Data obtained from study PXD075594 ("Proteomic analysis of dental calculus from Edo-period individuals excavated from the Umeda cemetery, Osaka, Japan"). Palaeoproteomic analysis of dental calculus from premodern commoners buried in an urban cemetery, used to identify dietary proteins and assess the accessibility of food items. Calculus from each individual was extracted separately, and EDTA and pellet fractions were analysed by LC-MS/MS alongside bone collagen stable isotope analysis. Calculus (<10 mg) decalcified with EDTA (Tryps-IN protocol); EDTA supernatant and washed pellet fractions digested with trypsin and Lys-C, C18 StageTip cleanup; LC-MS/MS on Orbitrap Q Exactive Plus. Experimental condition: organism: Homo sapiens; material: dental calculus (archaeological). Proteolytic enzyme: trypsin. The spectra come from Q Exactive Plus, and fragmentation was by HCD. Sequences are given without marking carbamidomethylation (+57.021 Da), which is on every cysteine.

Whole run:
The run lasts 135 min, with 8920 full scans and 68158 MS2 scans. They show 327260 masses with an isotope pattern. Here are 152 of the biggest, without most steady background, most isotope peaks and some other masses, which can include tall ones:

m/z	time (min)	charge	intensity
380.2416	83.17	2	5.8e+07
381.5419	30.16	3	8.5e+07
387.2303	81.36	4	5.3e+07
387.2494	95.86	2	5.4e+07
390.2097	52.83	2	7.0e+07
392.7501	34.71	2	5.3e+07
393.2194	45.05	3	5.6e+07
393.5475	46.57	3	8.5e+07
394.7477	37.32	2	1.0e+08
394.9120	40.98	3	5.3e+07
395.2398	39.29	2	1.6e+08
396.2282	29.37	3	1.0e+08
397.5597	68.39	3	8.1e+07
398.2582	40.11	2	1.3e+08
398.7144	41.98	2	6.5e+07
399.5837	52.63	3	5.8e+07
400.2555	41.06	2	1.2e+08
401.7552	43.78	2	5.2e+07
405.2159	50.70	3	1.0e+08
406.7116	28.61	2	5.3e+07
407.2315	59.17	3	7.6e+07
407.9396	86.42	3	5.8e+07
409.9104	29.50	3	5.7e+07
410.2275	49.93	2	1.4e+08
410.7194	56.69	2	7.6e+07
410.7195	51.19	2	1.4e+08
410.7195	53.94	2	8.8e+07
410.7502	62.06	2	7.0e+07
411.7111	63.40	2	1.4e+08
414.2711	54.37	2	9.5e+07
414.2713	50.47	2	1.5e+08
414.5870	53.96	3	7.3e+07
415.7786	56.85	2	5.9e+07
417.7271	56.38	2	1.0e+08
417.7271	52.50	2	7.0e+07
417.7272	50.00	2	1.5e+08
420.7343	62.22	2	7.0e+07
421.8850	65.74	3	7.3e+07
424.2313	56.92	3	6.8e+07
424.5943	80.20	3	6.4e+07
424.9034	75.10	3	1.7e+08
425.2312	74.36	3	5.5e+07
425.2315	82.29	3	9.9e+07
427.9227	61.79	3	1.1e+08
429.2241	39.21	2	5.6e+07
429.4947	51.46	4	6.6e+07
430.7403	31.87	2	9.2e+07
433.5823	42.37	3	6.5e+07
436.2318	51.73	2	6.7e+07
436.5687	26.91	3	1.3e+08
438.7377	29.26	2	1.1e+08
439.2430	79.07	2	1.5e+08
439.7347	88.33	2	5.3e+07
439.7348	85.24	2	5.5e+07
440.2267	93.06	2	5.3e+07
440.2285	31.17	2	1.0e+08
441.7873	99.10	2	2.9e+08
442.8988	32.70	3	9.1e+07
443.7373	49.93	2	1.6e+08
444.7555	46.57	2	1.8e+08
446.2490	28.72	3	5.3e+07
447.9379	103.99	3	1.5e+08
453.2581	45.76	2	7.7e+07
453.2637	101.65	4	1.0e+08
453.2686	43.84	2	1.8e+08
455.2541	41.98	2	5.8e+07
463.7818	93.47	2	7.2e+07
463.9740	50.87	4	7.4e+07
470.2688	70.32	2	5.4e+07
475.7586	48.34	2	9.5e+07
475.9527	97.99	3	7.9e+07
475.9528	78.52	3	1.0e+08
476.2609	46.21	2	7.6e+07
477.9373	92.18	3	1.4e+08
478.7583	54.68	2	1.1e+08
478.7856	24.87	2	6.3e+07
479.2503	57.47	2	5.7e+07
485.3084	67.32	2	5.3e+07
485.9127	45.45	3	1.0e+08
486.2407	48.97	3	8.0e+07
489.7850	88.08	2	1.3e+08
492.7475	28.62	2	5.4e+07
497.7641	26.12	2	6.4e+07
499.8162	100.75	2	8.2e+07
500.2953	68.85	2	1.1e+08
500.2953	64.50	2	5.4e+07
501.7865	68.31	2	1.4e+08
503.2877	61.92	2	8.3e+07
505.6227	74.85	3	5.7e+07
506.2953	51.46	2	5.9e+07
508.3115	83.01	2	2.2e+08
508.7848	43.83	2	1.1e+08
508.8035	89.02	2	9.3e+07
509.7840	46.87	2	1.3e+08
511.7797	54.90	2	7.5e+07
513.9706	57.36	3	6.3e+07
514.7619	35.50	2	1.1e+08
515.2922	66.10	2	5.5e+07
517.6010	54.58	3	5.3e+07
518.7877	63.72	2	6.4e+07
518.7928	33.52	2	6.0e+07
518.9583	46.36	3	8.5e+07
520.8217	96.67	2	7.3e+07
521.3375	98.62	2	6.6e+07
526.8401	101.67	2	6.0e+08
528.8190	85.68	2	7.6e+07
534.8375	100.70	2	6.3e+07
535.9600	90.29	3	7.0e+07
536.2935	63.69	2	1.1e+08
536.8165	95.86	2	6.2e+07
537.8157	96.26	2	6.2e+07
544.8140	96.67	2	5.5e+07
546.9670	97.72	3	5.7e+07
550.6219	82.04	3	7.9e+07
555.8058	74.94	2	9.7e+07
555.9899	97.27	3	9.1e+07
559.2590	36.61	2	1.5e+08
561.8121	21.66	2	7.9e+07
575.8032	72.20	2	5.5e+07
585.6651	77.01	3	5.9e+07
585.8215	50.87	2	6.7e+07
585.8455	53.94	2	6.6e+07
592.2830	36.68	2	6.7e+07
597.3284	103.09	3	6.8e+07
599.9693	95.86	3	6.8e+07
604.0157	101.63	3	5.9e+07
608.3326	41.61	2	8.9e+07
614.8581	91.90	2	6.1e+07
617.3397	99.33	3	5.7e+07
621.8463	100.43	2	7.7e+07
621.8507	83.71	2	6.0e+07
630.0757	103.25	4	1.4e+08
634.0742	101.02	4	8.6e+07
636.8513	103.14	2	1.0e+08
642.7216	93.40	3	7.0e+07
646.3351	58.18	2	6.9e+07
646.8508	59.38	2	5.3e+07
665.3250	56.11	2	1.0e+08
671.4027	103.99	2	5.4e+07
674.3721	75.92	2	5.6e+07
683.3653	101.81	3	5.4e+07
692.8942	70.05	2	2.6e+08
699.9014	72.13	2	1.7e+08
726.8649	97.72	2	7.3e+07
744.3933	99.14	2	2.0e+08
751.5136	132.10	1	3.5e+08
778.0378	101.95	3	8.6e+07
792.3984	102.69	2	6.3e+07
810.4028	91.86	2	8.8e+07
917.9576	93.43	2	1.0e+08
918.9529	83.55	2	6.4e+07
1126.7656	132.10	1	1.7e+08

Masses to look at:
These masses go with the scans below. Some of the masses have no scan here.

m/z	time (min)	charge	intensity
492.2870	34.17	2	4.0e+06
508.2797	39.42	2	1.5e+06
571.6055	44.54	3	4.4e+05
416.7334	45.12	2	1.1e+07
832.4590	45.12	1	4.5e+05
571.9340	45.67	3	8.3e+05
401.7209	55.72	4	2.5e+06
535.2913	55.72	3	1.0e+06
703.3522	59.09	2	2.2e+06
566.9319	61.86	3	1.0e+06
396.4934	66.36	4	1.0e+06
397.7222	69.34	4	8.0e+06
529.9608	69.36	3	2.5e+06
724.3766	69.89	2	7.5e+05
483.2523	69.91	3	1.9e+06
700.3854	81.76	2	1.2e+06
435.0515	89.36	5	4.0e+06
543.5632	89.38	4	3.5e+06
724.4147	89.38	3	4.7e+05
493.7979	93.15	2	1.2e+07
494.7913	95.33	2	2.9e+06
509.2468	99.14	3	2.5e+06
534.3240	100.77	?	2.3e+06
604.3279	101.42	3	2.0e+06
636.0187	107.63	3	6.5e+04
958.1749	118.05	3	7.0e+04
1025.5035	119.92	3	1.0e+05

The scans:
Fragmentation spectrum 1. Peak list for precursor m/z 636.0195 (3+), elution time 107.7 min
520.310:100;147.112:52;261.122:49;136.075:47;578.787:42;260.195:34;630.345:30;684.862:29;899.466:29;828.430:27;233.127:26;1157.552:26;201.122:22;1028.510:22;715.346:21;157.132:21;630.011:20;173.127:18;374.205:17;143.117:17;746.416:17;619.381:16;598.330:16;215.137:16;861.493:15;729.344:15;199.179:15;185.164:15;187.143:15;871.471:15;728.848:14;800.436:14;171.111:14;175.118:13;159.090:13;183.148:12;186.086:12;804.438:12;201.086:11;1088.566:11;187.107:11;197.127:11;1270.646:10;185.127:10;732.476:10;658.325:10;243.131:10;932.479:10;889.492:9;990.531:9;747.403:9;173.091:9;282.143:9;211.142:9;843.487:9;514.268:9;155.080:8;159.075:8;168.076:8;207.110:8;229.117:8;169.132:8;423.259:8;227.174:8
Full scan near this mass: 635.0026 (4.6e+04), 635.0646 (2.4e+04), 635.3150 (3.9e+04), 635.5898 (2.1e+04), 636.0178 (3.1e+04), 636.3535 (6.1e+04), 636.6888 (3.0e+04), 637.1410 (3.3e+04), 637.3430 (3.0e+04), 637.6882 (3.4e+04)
Peak labels: no ion series assigned
Sequence: unknown

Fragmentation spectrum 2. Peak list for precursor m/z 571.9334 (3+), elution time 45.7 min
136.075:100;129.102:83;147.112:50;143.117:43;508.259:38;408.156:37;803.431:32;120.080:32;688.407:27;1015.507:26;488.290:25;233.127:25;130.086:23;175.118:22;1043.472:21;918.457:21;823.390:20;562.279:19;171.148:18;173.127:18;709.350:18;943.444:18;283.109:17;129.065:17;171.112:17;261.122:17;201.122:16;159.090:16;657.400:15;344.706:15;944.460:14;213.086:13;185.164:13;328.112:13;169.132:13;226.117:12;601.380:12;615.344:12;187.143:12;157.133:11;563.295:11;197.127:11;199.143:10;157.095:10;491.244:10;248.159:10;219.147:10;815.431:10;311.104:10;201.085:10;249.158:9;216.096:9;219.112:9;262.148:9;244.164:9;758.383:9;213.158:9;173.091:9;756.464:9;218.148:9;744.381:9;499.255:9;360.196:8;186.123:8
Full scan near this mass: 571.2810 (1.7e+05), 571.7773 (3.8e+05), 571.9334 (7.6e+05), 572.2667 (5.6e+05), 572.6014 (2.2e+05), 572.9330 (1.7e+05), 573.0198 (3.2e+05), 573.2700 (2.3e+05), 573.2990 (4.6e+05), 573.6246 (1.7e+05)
Peak labels:
147.112	y1
488.290	y4
601.380	y5
688.407	y6
344.706	y6++
803.431	y7
918.457	y8
1015.507	y9
508.259	y9++
129.065	b2
226.117	b3
129.102	y1-H2O
130.086	y1-NH3
499.255	y9-H2O++
328.112	int. PDN(+0.98)
408.156	int. PYM(+15.99)
136.075	imm(Y)
Sequence: GAPYM(+15.99)YPDN(+0.98)SLNARK
Posterior probability: 95%

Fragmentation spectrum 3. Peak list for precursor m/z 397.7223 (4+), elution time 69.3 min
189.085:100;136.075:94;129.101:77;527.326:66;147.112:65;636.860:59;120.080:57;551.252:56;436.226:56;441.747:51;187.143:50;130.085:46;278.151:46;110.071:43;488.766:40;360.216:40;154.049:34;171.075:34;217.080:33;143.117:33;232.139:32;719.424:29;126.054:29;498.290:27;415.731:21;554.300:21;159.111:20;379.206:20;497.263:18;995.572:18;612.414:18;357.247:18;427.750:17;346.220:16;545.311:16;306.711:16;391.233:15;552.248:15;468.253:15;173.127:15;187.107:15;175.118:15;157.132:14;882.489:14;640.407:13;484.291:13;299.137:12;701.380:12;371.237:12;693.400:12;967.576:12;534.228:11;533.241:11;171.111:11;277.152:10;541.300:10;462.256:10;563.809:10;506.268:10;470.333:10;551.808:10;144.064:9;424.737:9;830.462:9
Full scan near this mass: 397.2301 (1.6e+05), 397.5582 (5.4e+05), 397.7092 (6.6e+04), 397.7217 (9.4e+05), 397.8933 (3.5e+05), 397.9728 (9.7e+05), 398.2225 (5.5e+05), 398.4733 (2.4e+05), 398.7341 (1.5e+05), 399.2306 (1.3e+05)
Peak labels:
147.112	y1
278.151	y2
391.233	y3
554.300	y4
551.808	y9++
636.860	y11++
701.380	y12++
187.107	b2
129.101	y1-H2O
130.085	y1-NH3
159.111	a2
110.071	imm(H)
136.075	imm(Y)
Sequence: VSEGIVRGVHYLMK
Posterior probability: 98%

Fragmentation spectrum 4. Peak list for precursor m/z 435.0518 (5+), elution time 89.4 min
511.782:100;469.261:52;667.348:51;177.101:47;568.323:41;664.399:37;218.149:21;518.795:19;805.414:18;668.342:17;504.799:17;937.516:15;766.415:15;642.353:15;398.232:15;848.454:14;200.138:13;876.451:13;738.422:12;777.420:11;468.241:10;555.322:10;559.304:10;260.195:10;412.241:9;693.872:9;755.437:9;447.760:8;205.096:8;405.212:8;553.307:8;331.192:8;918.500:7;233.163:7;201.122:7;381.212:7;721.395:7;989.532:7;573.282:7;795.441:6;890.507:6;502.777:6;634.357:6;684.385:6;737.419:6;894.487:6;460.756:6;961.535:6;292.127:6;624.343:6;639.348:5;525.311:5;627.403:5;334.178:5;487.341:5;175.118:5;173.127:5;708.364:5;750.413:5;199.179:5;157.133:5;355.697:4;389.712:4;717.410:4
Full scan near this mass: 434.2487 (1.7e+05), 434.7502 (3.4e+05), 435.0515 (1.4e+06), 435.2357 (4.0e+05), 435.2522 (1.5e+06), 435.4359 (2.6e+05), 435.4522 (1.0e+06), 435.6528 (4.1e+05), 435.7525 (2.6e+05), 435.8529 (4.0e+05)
Peak labels:
218.149	y2
381.212	y3
468.241	y4
511.782	y9++
568.323	y10++
634.357	y17+++
355.697	b7++
412.241	b8++
937.516	b9
469.261	b9++
518.795	b10++
200.138	y2-H2O
201.122	y2-NH3
502.777	y9-H2O++
553.307	int. PGREI
667.348	int. PGREIN
Sequence: AAKPGREINVIGRVIESYAK
Posterior probability: 90%

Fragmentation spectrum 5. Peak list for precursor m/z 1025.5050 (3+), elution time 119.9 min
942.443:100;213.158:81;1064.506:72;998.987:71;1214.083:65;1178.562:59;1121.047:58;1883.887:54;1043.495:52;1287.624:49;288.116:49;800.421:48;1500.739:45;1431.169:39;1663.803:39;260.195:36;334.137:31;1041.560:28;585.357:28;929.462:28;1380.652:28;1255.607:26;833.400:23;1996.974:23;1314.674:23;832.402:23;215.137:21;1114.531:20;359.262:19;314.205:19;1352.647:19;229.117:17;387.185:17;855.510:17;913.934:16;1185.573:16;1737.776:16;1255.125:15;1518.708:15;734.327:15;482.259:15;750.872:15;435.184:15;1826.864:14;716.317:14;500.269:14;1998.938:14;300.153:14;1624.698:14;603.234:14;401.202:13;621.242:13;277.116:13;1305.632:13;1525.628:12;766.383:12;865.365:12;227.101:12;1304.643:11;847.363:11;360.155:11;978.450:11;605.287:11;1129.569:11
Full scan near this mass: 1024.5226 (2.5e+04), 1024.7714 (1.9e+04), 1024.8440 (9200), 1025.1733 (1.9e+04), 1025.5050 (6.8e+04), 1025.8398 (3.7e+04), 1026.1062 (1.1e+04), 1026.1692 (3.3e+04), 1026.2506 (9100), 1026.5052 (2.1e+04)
Peak labels:
260.195	y2
359.262	y3
585.357	y5
1041.560	y9
1314.674	y11
1500.739	y13
750.872	y13++
1663.803	y14
832.402	y14++
1826.864	y15
913.934	y15++
1883.887	y16
942.443	y16++
1996.974	y17
998.987	y17++
1064.506	y18++
1121.047	y19++
1178.562	y20++
1214.083	y21++
1287.624	y22++
1380.652	y24++
1431.169	y25++
213.158	b2
314.205	b3
500.269	b5
833.400	b8
482.259	b5-H2O
215.137	int. LT
227.101	int. PE
229.117	int. DL
277.116	int. EF
288.116	int. TGE
300.153	int. ADL
334.137	int. GEF
360.155	int. DLM
401.202	int. LTGE
435.184	int. TGEF
Sequence: VLTGEFADLMLGYYGECLGERNPEVIK with an M+1 precursor
Posterior probability: 99%

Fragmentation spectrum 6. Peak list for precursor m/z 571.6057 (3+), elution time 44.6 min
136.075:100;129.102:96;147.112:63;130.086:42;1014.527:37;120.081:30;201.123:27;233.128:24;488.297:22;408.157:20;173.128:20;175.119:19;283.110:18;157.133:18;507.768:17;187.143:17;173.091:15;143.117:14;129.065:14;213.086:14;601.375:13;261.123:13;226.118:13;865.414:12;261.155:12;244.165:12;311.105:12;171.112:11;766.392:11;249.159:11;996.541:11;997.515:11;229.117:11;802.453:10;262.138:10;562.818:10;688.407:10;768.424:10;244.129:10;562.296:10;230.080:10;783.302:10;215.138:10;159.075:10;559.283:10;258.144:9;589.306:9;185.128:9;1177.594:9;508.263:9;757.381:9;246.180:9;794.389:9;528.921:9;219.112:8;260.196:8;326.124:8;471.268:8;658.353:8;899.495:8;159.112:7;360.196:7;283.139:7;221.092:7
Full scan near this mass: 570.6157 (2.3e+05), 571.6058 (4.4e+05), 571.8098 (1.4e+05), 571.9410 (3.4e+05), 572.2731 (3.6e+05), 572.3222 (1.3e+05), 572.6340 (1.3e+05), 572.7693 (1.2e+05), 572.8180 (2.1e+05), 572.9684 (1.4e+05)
Compared with scan 2, this peptide measures about 0.98 Da lighter. Recurring here: scan 2's b2, b3, y1, y4, y5 and y6. Moved by the same mass, divided by the ion's charge: scan 2's y7 to 802.453, y9 to 1014.527, y9++ to 507.768.
Peak labels:
147.112	y1
488.297	y4
601.375	y5
688.407	y6
802.453	y7
1014.527	y9
507.768	y9++
1177.594	y10
589.306	y10++
528.921	y13+++
129.065	b2
226.118	b3
129.102	y1-H2O
130.086	y1-NH3
471.268	y4-NH3
997.515	y9-NH3
408.157	int. PYM(+15.99)
783.302	int. PYM(+15.99)YPD
136.075	imm(Y)
Sequence: GAPYM(+15.99)YPDNSLNARK
Posterior probability: 99%

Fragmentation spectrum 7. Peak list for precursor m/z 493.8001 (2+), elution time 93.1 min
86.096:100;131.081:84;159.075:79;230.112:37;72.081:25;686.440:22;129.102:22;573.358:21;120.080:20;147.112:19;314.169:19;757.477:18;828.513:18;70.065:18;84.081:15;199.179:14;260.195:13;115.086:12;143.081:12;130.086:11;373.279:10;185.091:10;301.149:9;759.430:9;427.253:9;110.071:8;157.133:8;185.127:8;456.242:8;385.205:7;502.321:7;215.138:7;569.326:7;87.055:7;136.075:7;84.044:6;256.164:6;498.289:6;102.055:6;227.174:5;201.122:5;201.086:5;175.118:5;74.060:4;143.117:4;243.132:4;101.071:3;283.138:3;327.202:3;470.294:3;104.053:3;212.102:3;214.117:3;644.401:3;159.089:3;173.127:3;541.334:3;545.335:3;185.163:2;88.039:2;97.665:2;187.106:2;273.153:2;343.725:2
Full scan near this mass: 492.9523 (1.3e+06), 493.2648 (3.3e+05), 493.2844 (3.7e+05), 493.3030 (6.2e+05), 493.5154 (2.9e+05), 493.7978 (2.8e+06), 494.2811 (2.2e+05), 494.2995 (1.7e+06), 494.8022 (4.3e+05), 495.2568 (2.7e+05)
Peak labels:
147.112	y1
260.195	y2
373.279	y3
502.321	y4
573.358	y5
686.440	y6
343.725	y6++
757.477	y7
828.513	y8
159.075	b2
230.112	b3
301.149	b4
129.102	y1-H2O
130.086	y1-NH3
212.102	b3-H2O
283.138	b4-H2O
131.081	a2
273.153	a4
115.086	int. AA-CO
143.081	int. AA
157.133	int. AL-CO
185.127	int. AL
199.179	int. LL-CO
201.086	int. AE
214.117	int. AAA
215.138	int. EL-CO
227.174	int. LL
243.132	int. EL
256.164	int. AAL
314.169	int. LAE
327.202	int. AAAL
385.205	int. ALAE
427.253	int. LAEL
84.044	imm(E-H2O)
84.081	imm(K-NH3)
86.096	imm(L/I)
102.055	imm(E)
Sequence: SAAALAELLK
Posterior probability: 90%

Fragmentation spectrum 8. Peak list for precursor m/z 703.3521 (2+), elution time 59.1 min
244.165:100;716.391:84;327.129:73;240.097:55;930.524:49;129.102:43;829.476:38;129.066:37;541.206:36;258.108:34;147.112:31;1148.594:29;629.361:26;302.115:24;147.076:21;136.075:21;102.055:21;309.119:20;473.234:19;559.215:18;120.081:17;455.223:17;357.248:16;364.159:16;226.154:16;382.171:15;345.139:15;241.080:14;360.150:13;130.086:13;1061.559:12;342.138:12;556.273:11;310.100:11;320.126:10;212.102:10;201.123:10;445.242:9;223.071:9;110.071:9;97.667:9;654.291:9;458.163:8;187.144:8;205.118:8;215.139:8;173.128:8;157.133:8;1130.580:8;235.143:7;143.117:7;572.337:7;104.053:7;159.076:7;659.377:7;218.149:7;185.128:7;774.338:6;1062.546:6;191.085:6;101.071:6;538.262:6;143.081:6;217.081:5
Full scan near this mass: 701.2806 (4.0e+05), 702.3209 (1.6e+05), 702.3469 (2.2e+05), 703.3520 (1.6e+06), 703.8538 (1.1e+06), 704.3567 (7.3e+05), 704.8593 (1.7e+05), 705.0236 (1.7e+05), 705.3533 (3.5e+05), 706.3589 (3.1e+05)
Peak labels:
147.112	y1
244.165	y2
357.248	y3
572.337	y6
629.361	y7
716.391	y8
829.476	y9
930.524	y10
1061.559	y11
1148.594	y12
258.108	b2
345.139	b3
129.102	y1-H2O
130.086	y1-NH3
226.154	y2-H2O
1130.580	y12-H2O
240.097	b2-H2O
241.080	b2-NH3
327.129	b3-H2O
559.215	b5-H2O
102.055	a1
157.133	int. AL-CO
159.076	int. SA
173.128	int. IS-CO
185.128	int. AL
187.144	int. TI-CO
201.123	int. IS
215.139	int. TI
302.115	int. SMT-H2O
320.126	int. SMT
101.071	imm(Q)
104.053	imm(M)
Sequence: EQSMTISGGSALPK
Posterior probability: 99%

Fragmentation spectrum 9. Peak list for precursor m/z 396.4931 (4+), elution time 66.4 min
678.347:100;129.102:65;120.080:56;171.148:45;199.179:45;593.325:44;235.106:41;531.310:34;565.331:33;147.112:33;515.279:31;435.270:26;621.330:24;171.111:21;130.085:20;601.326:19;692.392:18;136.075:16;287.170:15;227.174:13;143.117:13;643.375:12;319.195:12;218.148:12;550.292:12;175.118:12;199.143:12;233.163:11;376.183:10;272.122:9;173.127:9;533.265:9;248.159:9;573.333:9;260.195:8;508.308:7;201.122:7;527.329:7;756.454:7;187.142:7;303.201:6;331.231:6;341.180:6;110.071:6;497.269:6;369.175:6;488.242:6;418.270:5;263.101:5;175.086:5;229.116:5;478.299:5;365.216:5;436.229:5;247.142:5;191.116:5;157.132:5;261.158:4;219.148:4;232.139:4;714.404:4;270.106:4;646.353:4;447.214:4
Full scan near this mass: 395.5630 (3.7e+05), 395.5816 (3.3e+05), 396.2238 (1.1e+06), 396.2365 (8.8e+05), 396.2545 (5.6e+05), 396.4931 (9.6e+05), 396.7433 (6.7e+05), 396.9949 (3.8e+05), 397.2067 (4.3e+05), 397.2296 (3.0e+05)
Peak labels:
147.112	y1
303.201	y3
515.279	y5
643.375	y6
756.454	y7
435.270	y8++
488.242	b4
601.326	b5
714.404	b6
129.102	y1-H2O
130.085	y1-NH3
497.269	y5-H2O
573.333	a5
Sequence: TERTLILIKPDGVK
Posterior probability: 99%

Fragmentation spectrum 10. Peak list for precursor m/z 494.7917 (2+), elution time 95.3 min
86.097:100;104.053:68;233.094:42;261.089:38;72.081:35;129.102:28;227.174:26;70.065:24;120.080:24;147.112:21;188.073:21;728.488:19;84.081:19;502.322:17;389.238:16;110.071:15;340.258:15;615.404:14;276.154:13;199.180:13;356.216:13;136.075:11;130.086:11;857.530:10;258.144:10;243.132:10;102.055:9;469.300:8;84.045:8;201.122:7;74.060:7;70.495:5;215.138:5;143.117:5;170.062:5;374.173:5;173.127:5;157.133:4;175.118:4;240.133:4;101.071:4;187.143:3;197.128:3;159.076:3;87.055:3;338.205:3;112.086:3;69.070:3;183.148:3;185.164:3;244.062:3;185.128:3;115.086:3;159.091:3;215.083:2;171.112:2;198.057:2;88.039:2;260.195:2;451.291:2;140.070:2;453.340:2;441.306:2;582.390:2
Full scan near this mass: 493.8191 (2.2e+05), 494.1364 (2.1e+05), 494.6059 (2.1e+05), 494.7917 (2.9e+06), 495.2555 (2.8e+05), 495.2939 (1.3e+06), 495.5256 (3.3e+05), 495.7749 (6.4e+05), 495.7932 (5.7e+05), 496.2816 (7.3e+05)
Peak labels:
147.112	y1
276.154	y2
389.238	y3
502.322	y4
615.404	y5
728.488	y6
857.530	y7
261.089	b2
374.173	b3
129.102	y1-H2O
130.086	y1-NH3
258.144	y2-H2O
244.062	b2-NH3
233.094	a2
199.180	int. II-CO
215.138	int. Q(+0.98)I-CO
227.174	int. II
243.132	int. Q(+0.98)I
340.258	int. IIL
356.216	int. Q(+0.98)II
453.340	int. IILL
469.300	int. Q(+0.98)IIL
84.045	imm(E-H2O)
84.081	imm(K-NH3)
86.097	imm(L/I)
102.055	imm(E)
104.053	imm(M)
Sequence: MQ(+0.98)IILLEK
Posterior probability: 99%

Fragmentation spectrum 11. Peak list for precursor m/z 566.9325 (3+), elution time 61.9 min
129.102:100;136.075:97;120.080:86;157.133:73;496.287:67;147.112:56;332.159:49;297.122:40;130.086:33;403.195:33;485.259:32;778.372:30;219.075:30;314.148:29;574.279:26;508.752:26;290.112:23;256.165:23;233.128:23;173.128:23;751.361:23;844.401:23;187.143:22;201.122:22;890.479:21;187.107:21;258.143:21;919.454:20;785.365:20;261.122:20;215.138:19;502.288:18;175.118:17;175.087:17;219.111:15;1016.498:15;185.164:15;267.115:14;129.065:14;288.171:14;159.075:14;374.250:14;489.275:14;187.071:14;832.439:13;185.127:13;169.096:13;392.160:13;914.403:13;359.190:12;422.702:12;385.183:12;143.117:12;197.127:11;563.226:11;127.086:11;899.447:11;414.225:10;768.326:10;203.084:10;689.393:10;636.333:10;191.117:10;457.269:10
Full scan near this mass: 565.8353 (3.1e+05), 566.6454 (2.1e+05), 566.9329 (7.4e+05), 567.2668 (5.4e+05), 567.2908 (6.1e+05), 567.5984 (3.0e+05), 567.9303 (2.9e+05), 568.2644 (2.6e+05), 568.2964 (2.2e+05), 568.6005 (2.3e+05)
Peak labels:
147.112	y1
374.250	y3
489.275	y4
689.393	y6
919.454	y8
1016.498	y9
508.752	y9++
129.065	b2
129.102	y1-H2O
130.086	y1-NH3
768.326	b14-NH3++
136.075	imm(Y)
Sequence: GAPYMYPDN(+0.98)SLN(+0.98)ARK
Posterior probability: 95%

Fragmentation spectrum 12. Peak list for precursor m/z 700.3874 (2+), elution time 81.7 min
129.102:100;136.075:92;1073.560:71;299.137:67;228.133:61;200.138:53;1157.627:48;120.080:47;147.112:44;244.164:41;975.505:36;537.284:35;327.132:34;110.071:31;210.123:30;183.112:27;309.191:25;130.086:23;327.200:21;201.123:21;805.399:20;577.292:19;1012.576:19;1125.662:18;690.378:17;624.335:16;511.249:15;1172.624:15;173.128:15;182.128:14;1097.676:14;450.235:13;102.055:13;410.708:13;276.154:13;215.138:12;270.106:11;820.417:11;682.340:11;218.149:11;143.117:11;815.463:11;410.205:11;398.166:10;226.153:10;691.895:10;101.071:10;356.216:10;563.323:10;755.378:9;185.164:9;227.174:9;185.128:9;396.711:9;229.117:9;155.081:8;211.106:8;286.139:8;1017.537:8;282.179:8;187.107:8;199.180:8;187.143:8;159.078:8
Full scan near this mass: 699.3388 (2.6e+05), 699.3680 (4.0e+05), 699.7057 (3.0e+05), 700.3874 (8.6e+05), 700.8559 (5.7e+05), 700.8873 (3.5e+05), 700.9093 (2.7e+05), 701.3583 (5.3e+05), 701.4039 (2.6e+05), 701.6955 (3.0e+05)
Peak labels:
147.112	y1
218.149	y2
450.235	y4
563.323	y5
1073.560	y10
537.284	y10++
1172.624	y11
228.133	b2
327.200	b3
129.102	y1-H2O
130.086	y1-NH3
201.123	y2-NH3
210.123	b2-H2O
211.106	b2-NH3
309.191	b3-H2O
820.417	b8-NH3
101.071	a1
200.138	a2
270.106	int. PGD
398.166	int. PGDQ
511.249	int. PGDQL
624.335	int. PGDQLI
Sequence: QVVPGDQLIMTAK
Posterior probability: 99%

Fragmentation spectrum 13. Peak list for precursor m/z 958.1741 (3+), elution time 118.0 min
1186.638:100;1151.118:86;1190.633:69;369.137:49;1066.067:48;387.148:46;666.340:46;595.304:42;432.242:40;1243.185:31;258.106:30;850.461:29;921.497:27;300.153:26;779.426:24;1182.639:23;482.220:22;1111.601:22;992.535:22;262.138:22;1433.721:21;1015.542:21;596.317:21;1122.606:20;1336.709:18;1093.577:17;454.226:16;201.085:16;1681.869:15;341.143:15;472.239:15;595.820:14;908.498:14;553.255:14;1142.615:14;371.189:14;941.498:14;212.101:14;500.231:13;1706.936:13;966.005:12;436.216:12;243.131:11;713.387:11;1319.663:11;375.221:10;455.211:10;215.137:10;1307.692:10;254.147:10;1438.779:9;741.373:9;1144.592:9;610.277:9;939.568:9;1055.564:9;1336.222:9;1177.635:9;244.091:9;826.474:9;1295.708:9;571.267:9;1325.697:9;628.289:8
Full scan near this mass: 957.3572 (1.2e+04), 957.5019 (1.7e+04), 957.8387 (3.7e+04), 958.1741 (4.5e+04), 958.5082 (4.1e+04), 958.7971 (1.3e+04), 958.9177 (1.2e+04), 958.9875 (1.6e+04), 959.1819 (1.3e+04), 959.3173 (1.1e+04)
Peak labels:
262.138	y2
375.221	y3
432.242	y4
595.304	y5
666.340	y6
779.426	y7
850.461	y8
921.497	y9
992.535	y10
1093.577	y11
1190.633	y12
595.820	y12++
1319.663	y13
1433.721	y14
908.498	y17++
966.005	y18++
1015.542	y19++
1066.067	y20++
1122.606	y21++
1151.118	y22++
1186.638	y23++
1243.185	y24++
1307.692	y25++
201.085	b2
258.106	b3
387.148	b4
500.231	b5
571.267	b6
628.289	b7
741.373	b8
1325.697	b13
1438.779	b14
1681.869	b16
1142.615	y22-NH3++
1177.635	y23-H2O++
369.137	b4-H2O
482.220	b5-H2O
553.255	b6-H2O
610.277	b7-H2O
472.239	a5
215.137	int. LT
243.131	int. EI
244.091	int. NE
300.153	int. GEI
341.143	int. NEP
371.189	int. AGEI
454.226	int. INEP
596.317	y12++ 13C
Sequence: EAGEIAGLTVDRIINEPTAAALAYGLDK with an M+1 precursor
Posterior probability: 99%

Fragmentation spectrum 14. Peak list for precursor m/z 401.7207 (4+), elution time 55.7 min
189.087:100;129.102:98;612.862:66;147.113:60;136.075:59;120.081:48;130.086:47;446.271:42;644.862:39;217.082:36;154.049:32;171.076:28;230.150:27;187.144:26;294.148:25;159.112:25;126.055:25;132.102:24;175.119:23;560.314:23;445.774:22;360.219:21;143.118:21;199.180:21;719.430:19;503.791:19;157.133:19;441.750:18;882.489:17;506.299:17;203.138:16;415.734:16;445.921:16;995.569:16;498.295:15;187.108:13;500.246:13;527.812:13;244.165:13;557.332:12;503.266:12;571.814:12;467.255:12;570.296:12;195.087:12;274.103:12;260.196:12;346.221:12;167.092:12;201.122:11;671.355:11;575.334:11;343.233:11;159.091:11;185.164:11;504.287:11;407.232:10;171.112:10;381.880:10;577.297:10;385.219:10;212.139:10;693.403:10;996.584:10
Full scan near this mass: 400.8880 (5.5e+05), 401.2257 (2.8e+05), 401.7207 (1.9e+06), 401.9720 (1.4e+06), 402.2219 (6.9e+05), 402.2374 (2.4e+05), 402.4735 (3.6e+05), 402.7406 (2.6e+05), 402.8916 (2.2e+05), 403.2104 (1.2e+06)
Compared with scan 3, this peptide measures about 15.99 Da heavier. Recurring here: scan 3's b2 and y1. Shifted by that mass, divided by the ion's charge: scan 3's y2 to 294.148, y3 to 407.232, y4 to 570.296, y11++ to 644.862.
Peak labels:
147.113	y1
294.148	y2
407.232	y3
570.296	y4
644.862	y11++
187.108	b2
129.102	y1-H2O
130.086	y1-NH3
230.150	y2-CH4SO
343.233	y3-CH4SO
506.299	y4-CH4SO
612.862	y11-CH4SO++
159.112	a2
136.075	imm(Y)
Sequence: VSEGIVRGVHYLM(+15.99)K
Posterior probability: 90%

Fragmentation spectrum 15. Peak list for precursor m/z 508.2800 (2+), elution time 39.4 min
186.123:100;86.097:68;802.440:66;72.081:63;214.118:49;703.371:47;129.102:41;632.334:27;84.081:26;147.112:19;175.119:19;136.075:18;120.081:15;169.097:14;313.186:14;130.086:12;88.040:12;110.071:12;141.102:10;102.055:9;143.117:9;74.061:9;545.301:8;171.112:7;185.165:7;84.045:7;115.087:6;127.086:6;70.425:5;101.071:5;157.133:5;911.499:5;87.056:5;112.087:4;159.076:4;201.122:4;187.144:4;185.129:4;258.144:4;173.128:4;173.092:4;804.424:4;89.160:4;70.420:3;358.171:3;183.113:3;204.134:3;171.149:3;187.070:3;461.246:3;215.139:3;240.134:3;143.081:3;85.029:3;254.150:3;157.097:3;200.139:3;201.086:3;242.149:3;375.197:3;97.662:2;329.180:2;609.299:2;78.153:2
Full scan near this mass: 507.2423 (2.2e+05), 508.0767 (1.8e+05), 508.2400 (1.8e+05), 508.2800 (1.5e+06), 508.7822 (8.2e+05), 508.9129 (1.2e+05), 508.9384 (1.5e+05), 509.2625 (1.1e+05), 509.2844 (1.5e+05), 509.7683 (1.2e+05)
Peak labels:
175.119	y1
375.197	y3
545.301	y5
632.334	y6
703.371	y7
802.440	y8
214.118	b2
313.186	b3
358.171	y3-NH3
87.056	a1
186.123	a2
143.117	int. VA-CO
157.133	int. LA-CO
159.076	int. AS
171.112	int. VA
173.092	int. AE-CO
185.129	int. LA
201.086	int. AE
240.134	int. VAS-H2O
242.149	int. GLA
258.144	int. VAS
329.180	int. ASGL
72.081	imm(V)
84.045	imm(E-H2O)
86.097	imm(L/I)
102.055	imm(E)
112.087	imm(R-NH3)
Sequence: NVVASGLAER
Posterior probability: 90%

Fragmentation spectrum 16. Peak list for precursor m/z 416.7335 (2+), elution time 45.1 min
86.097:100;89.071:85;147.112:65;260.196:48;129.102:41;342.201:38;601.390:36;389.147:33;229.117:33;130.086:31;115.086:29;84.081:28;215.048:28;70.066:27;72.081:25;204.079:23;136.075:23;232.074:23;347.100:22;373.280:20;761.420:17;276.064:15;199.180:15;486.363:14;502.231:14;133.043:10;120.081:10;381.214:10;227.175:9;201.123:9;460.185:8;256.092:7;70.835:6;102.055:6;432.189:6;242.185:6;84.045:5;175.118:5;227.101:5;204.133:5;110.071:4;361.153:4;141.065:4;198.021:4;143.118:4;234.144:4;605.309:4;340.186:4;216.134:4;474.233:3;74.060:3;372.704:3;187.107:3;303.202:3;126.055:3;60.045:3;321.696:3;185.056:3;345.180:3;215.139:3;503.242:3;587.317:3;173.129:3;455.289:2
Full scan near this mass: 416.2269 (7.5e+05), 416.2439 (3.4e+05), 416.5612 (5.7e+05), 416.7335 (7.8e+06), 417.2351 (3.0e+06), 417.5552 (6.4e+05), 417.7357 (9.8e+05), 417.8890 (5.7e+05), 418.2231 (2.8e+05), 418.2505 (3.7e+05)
Peak labels:
147.112	y1
260.196	y2
373.280	y3
486.363	y4
601.390	y5
761.420	y6
381.214	y6++
232.074	b2
347.100	b3
460.185	b4
129.102	y1-H2O
130.086	y1-NH3
242.185	y2-H2O
372.704	y6-NH3++
204.079	a2
432.189	a4
199.180	int. II-CO
201.123	int. DI-CO
227.175	int. II
229.117	int. DI
276.064	int. CD
342.201	int. DII
389.147	int. CDI
502.231	int. CDII
84.081	imm(K-NH3)
86.097	imm(L/I)
133.043	imm(C(cam))
Sequence: ACDIIIK
Posterior probability: 99%

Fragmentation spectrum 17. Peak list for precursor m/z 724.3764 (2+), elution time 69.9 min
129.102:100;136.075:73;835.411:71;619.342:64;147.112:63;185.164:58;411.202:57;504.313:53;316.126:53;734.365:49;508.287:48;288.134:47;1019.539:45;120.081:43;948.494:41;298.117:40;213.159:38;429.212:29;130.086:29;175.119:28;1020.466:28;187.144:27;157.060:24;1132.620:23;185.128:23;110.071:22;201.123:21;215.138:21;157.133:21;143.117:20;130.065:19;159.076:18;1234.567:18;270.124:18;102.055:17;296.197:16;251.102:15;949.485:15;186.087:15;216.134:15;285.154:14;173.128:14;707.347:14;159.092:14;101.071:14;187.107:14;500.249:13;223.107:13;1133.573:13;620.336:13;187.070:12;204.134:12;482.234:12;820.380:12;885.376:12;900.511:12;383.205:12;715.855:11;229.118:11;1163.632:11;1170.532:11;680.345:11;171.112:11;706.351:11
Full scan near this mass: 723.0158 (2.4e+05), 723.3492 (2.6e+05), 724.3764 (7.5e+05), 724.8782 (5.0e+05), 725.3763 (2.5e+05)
Peak labels:
147.112	y1
504.313	y5
619.342	y6
734.365	y7
835.411	y8
948.494	y9
1019.539	y10
1132.620	y11
316.126	b2
429.212	b3
500.249	b4
129.102	y1-H2O
130.086	y1-NH3
298.117	b2-H2O
411.202	b3-H2O
482.234	b4-H2O
102.055	a1
288.134	a2
715.855	precursor-NH3++
157.133	int. LA-CO
159.076	int. AS
185.128	int. LA
187.070	int. N(+0.98)A
187.144	int. LT-CO
215.138	int. LT
216.134	int. SK
159.092	imm(W)
Sequence: EWLALTN(+0.98)N(+0.98)AASKK
Posterior probability: 99%

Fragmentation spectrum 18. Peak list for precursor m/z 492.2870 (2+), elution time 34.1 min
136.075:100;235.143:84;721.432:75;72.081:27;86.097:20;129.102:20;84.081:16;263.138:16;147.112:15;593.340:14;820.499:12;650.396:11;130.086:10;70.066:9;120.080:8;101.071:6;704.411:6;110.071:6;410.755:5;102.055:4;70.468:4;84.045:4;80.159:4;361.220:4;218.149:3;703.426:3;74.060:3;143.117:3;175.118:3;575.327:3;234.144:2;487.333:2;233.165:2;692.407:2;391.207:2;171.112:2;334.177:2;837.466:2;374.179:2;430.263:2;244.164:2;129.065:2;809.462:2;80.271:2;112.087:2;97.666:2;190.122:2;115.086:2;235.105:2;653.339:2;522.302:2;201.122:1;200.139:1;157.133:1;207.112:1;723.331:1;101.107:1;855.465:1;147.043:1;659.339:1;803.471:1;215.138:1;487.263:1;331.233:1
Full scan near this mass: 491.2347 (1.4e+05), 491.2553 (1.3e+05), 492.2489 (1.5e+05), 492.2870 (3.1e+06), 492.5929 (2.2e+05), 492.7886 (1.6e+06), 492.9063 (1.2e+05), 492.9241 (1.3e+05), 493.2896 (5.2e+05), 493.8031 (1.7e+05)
Peak labels:
147.112	y1
218.149	y2
331.233	y3
487.333	y4
650.396	y5
721.432	y6
361.220	y6++
820.499	y7
410.755	y7++
263.138	b2
334.177	b3
653.339	b5
837.466	b7
129.102	y1-H2O
130.086	y1-NH3
200.139	y2-H2O
201.122	y2-NH3
704.411	y6-NH3
803.471	y7-NH3
235.143	a2
809.462	a7
143.117	int. VA-CO
171.112	int. VA
207.112	int. AY-CO
235.105	int. AY
391.207	int. AYR
72.081	imm(V)
84.081	imm(K-NH3)
86.097	imm(L/I)
101.107	imm(K)
112.087	imm(R-NH3)
136.075	imm(Y)
Sequence: YVAYRLAK
Posterior probability: 99%

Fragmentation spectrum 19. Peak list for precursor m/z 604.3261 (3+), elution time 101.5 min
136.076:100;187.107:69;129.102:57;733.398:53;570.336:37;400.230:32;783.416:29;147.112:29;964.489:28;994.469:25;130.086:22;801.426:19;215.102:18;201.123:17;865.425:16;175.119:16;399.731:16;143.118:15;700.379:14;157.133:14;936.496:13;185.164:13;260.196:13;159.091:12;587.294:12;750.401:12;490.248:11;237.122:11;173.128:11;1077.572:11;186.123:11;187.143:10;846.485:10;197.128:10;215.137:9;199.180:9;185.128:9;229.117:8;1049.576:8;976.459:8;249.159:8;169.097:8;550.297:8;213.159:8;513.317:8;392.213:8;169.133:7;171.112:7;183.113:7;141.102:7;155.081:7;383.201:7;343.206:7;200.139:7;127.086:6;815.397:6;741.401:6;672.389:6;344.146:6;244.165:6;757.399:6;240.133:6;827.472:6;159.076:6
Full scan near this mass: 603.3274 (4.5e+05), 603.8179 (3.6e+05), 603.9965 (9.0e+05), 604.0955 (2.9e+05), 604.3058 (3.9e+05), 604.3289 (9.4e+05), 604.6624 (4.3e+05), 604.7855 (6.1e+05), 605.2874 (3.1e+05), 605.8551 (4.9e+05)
Peak labels:
175.119	y1
343.206	y3
400.230	y4
513.317	y5
570.336	y6
733.398	y7
846.485	y8
587.294	b5
700.379	b6
801.426	b7
964.489	b8
1077.572	b9
383.201	y4-NH3
783.416	b7-H2O
392.213	b7-H2O++
672.389	a6
936.496	a8
1049.576	a9
136.076	imm(Y)
Sequence: RMEVALTYIYGIGPAR with an M+1 precursor
Posterior probability: 99%

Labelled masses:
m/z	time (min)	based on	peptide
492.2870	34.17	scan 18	YVAYRLAK
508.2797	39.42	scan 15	NVVASGLAER
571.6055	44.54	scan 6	GAPYM(+15.99)YPDNSLNARK
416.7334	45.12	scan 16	ACDIIIK
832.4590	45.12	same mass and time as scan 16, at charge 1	ACDIIIK
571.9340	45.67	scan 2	GAPYM(+15.99)YPDN(+0.98)SLNARK
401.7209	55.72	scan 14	VSEGIVRGVHYLM(+15.99)K
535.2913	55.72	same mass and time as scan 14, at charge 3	VSEGIVRGVHYLM(+15.99)K
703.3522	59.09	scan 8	EQSMTISGGSALPK
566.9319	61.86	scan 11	GAPYMYPDN(+0.98)SLN(+0.98)ARK
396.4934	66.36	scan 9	TERTLILIKPDGVK
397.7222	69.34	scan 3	VSEGIVRGVHYLMK
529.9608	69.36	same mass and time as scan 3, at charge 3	VSEGIVRGVHYLMK
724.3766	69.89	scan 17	EWLALTN(+0.98)N(+0.98)AASKK
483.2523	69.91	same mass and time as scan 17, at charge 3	EWLALTN(+0.98)N(+0.98)AASKK
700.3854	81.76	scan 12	QVVPGDQLIMTAK
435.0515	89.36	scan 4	AAKPGREINVIGRVIESYAK
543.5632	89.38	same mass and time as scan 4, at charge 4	AAKPGREINVIGRVIESYAK
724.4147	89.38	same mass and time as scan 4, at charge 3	AAKPGREINVIGRVIESYAK
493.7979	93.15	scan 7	SAAALAELLK
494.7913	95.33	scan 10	MQ(+0.98)IILLEK
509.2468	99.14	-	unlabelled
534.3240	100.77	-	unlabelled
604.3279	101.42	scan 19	RMEVALTYIYGIGPAR with an M+1 precursor
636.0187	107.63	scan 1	unlabelled
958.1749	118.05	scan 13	EAGEIAGLTVDRIINEPTAAALAYGLDK with an M+1 precursor
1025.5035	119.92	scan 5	VLTGEFADLMLGYYGECLGERNPEVIK with an M+1 precursor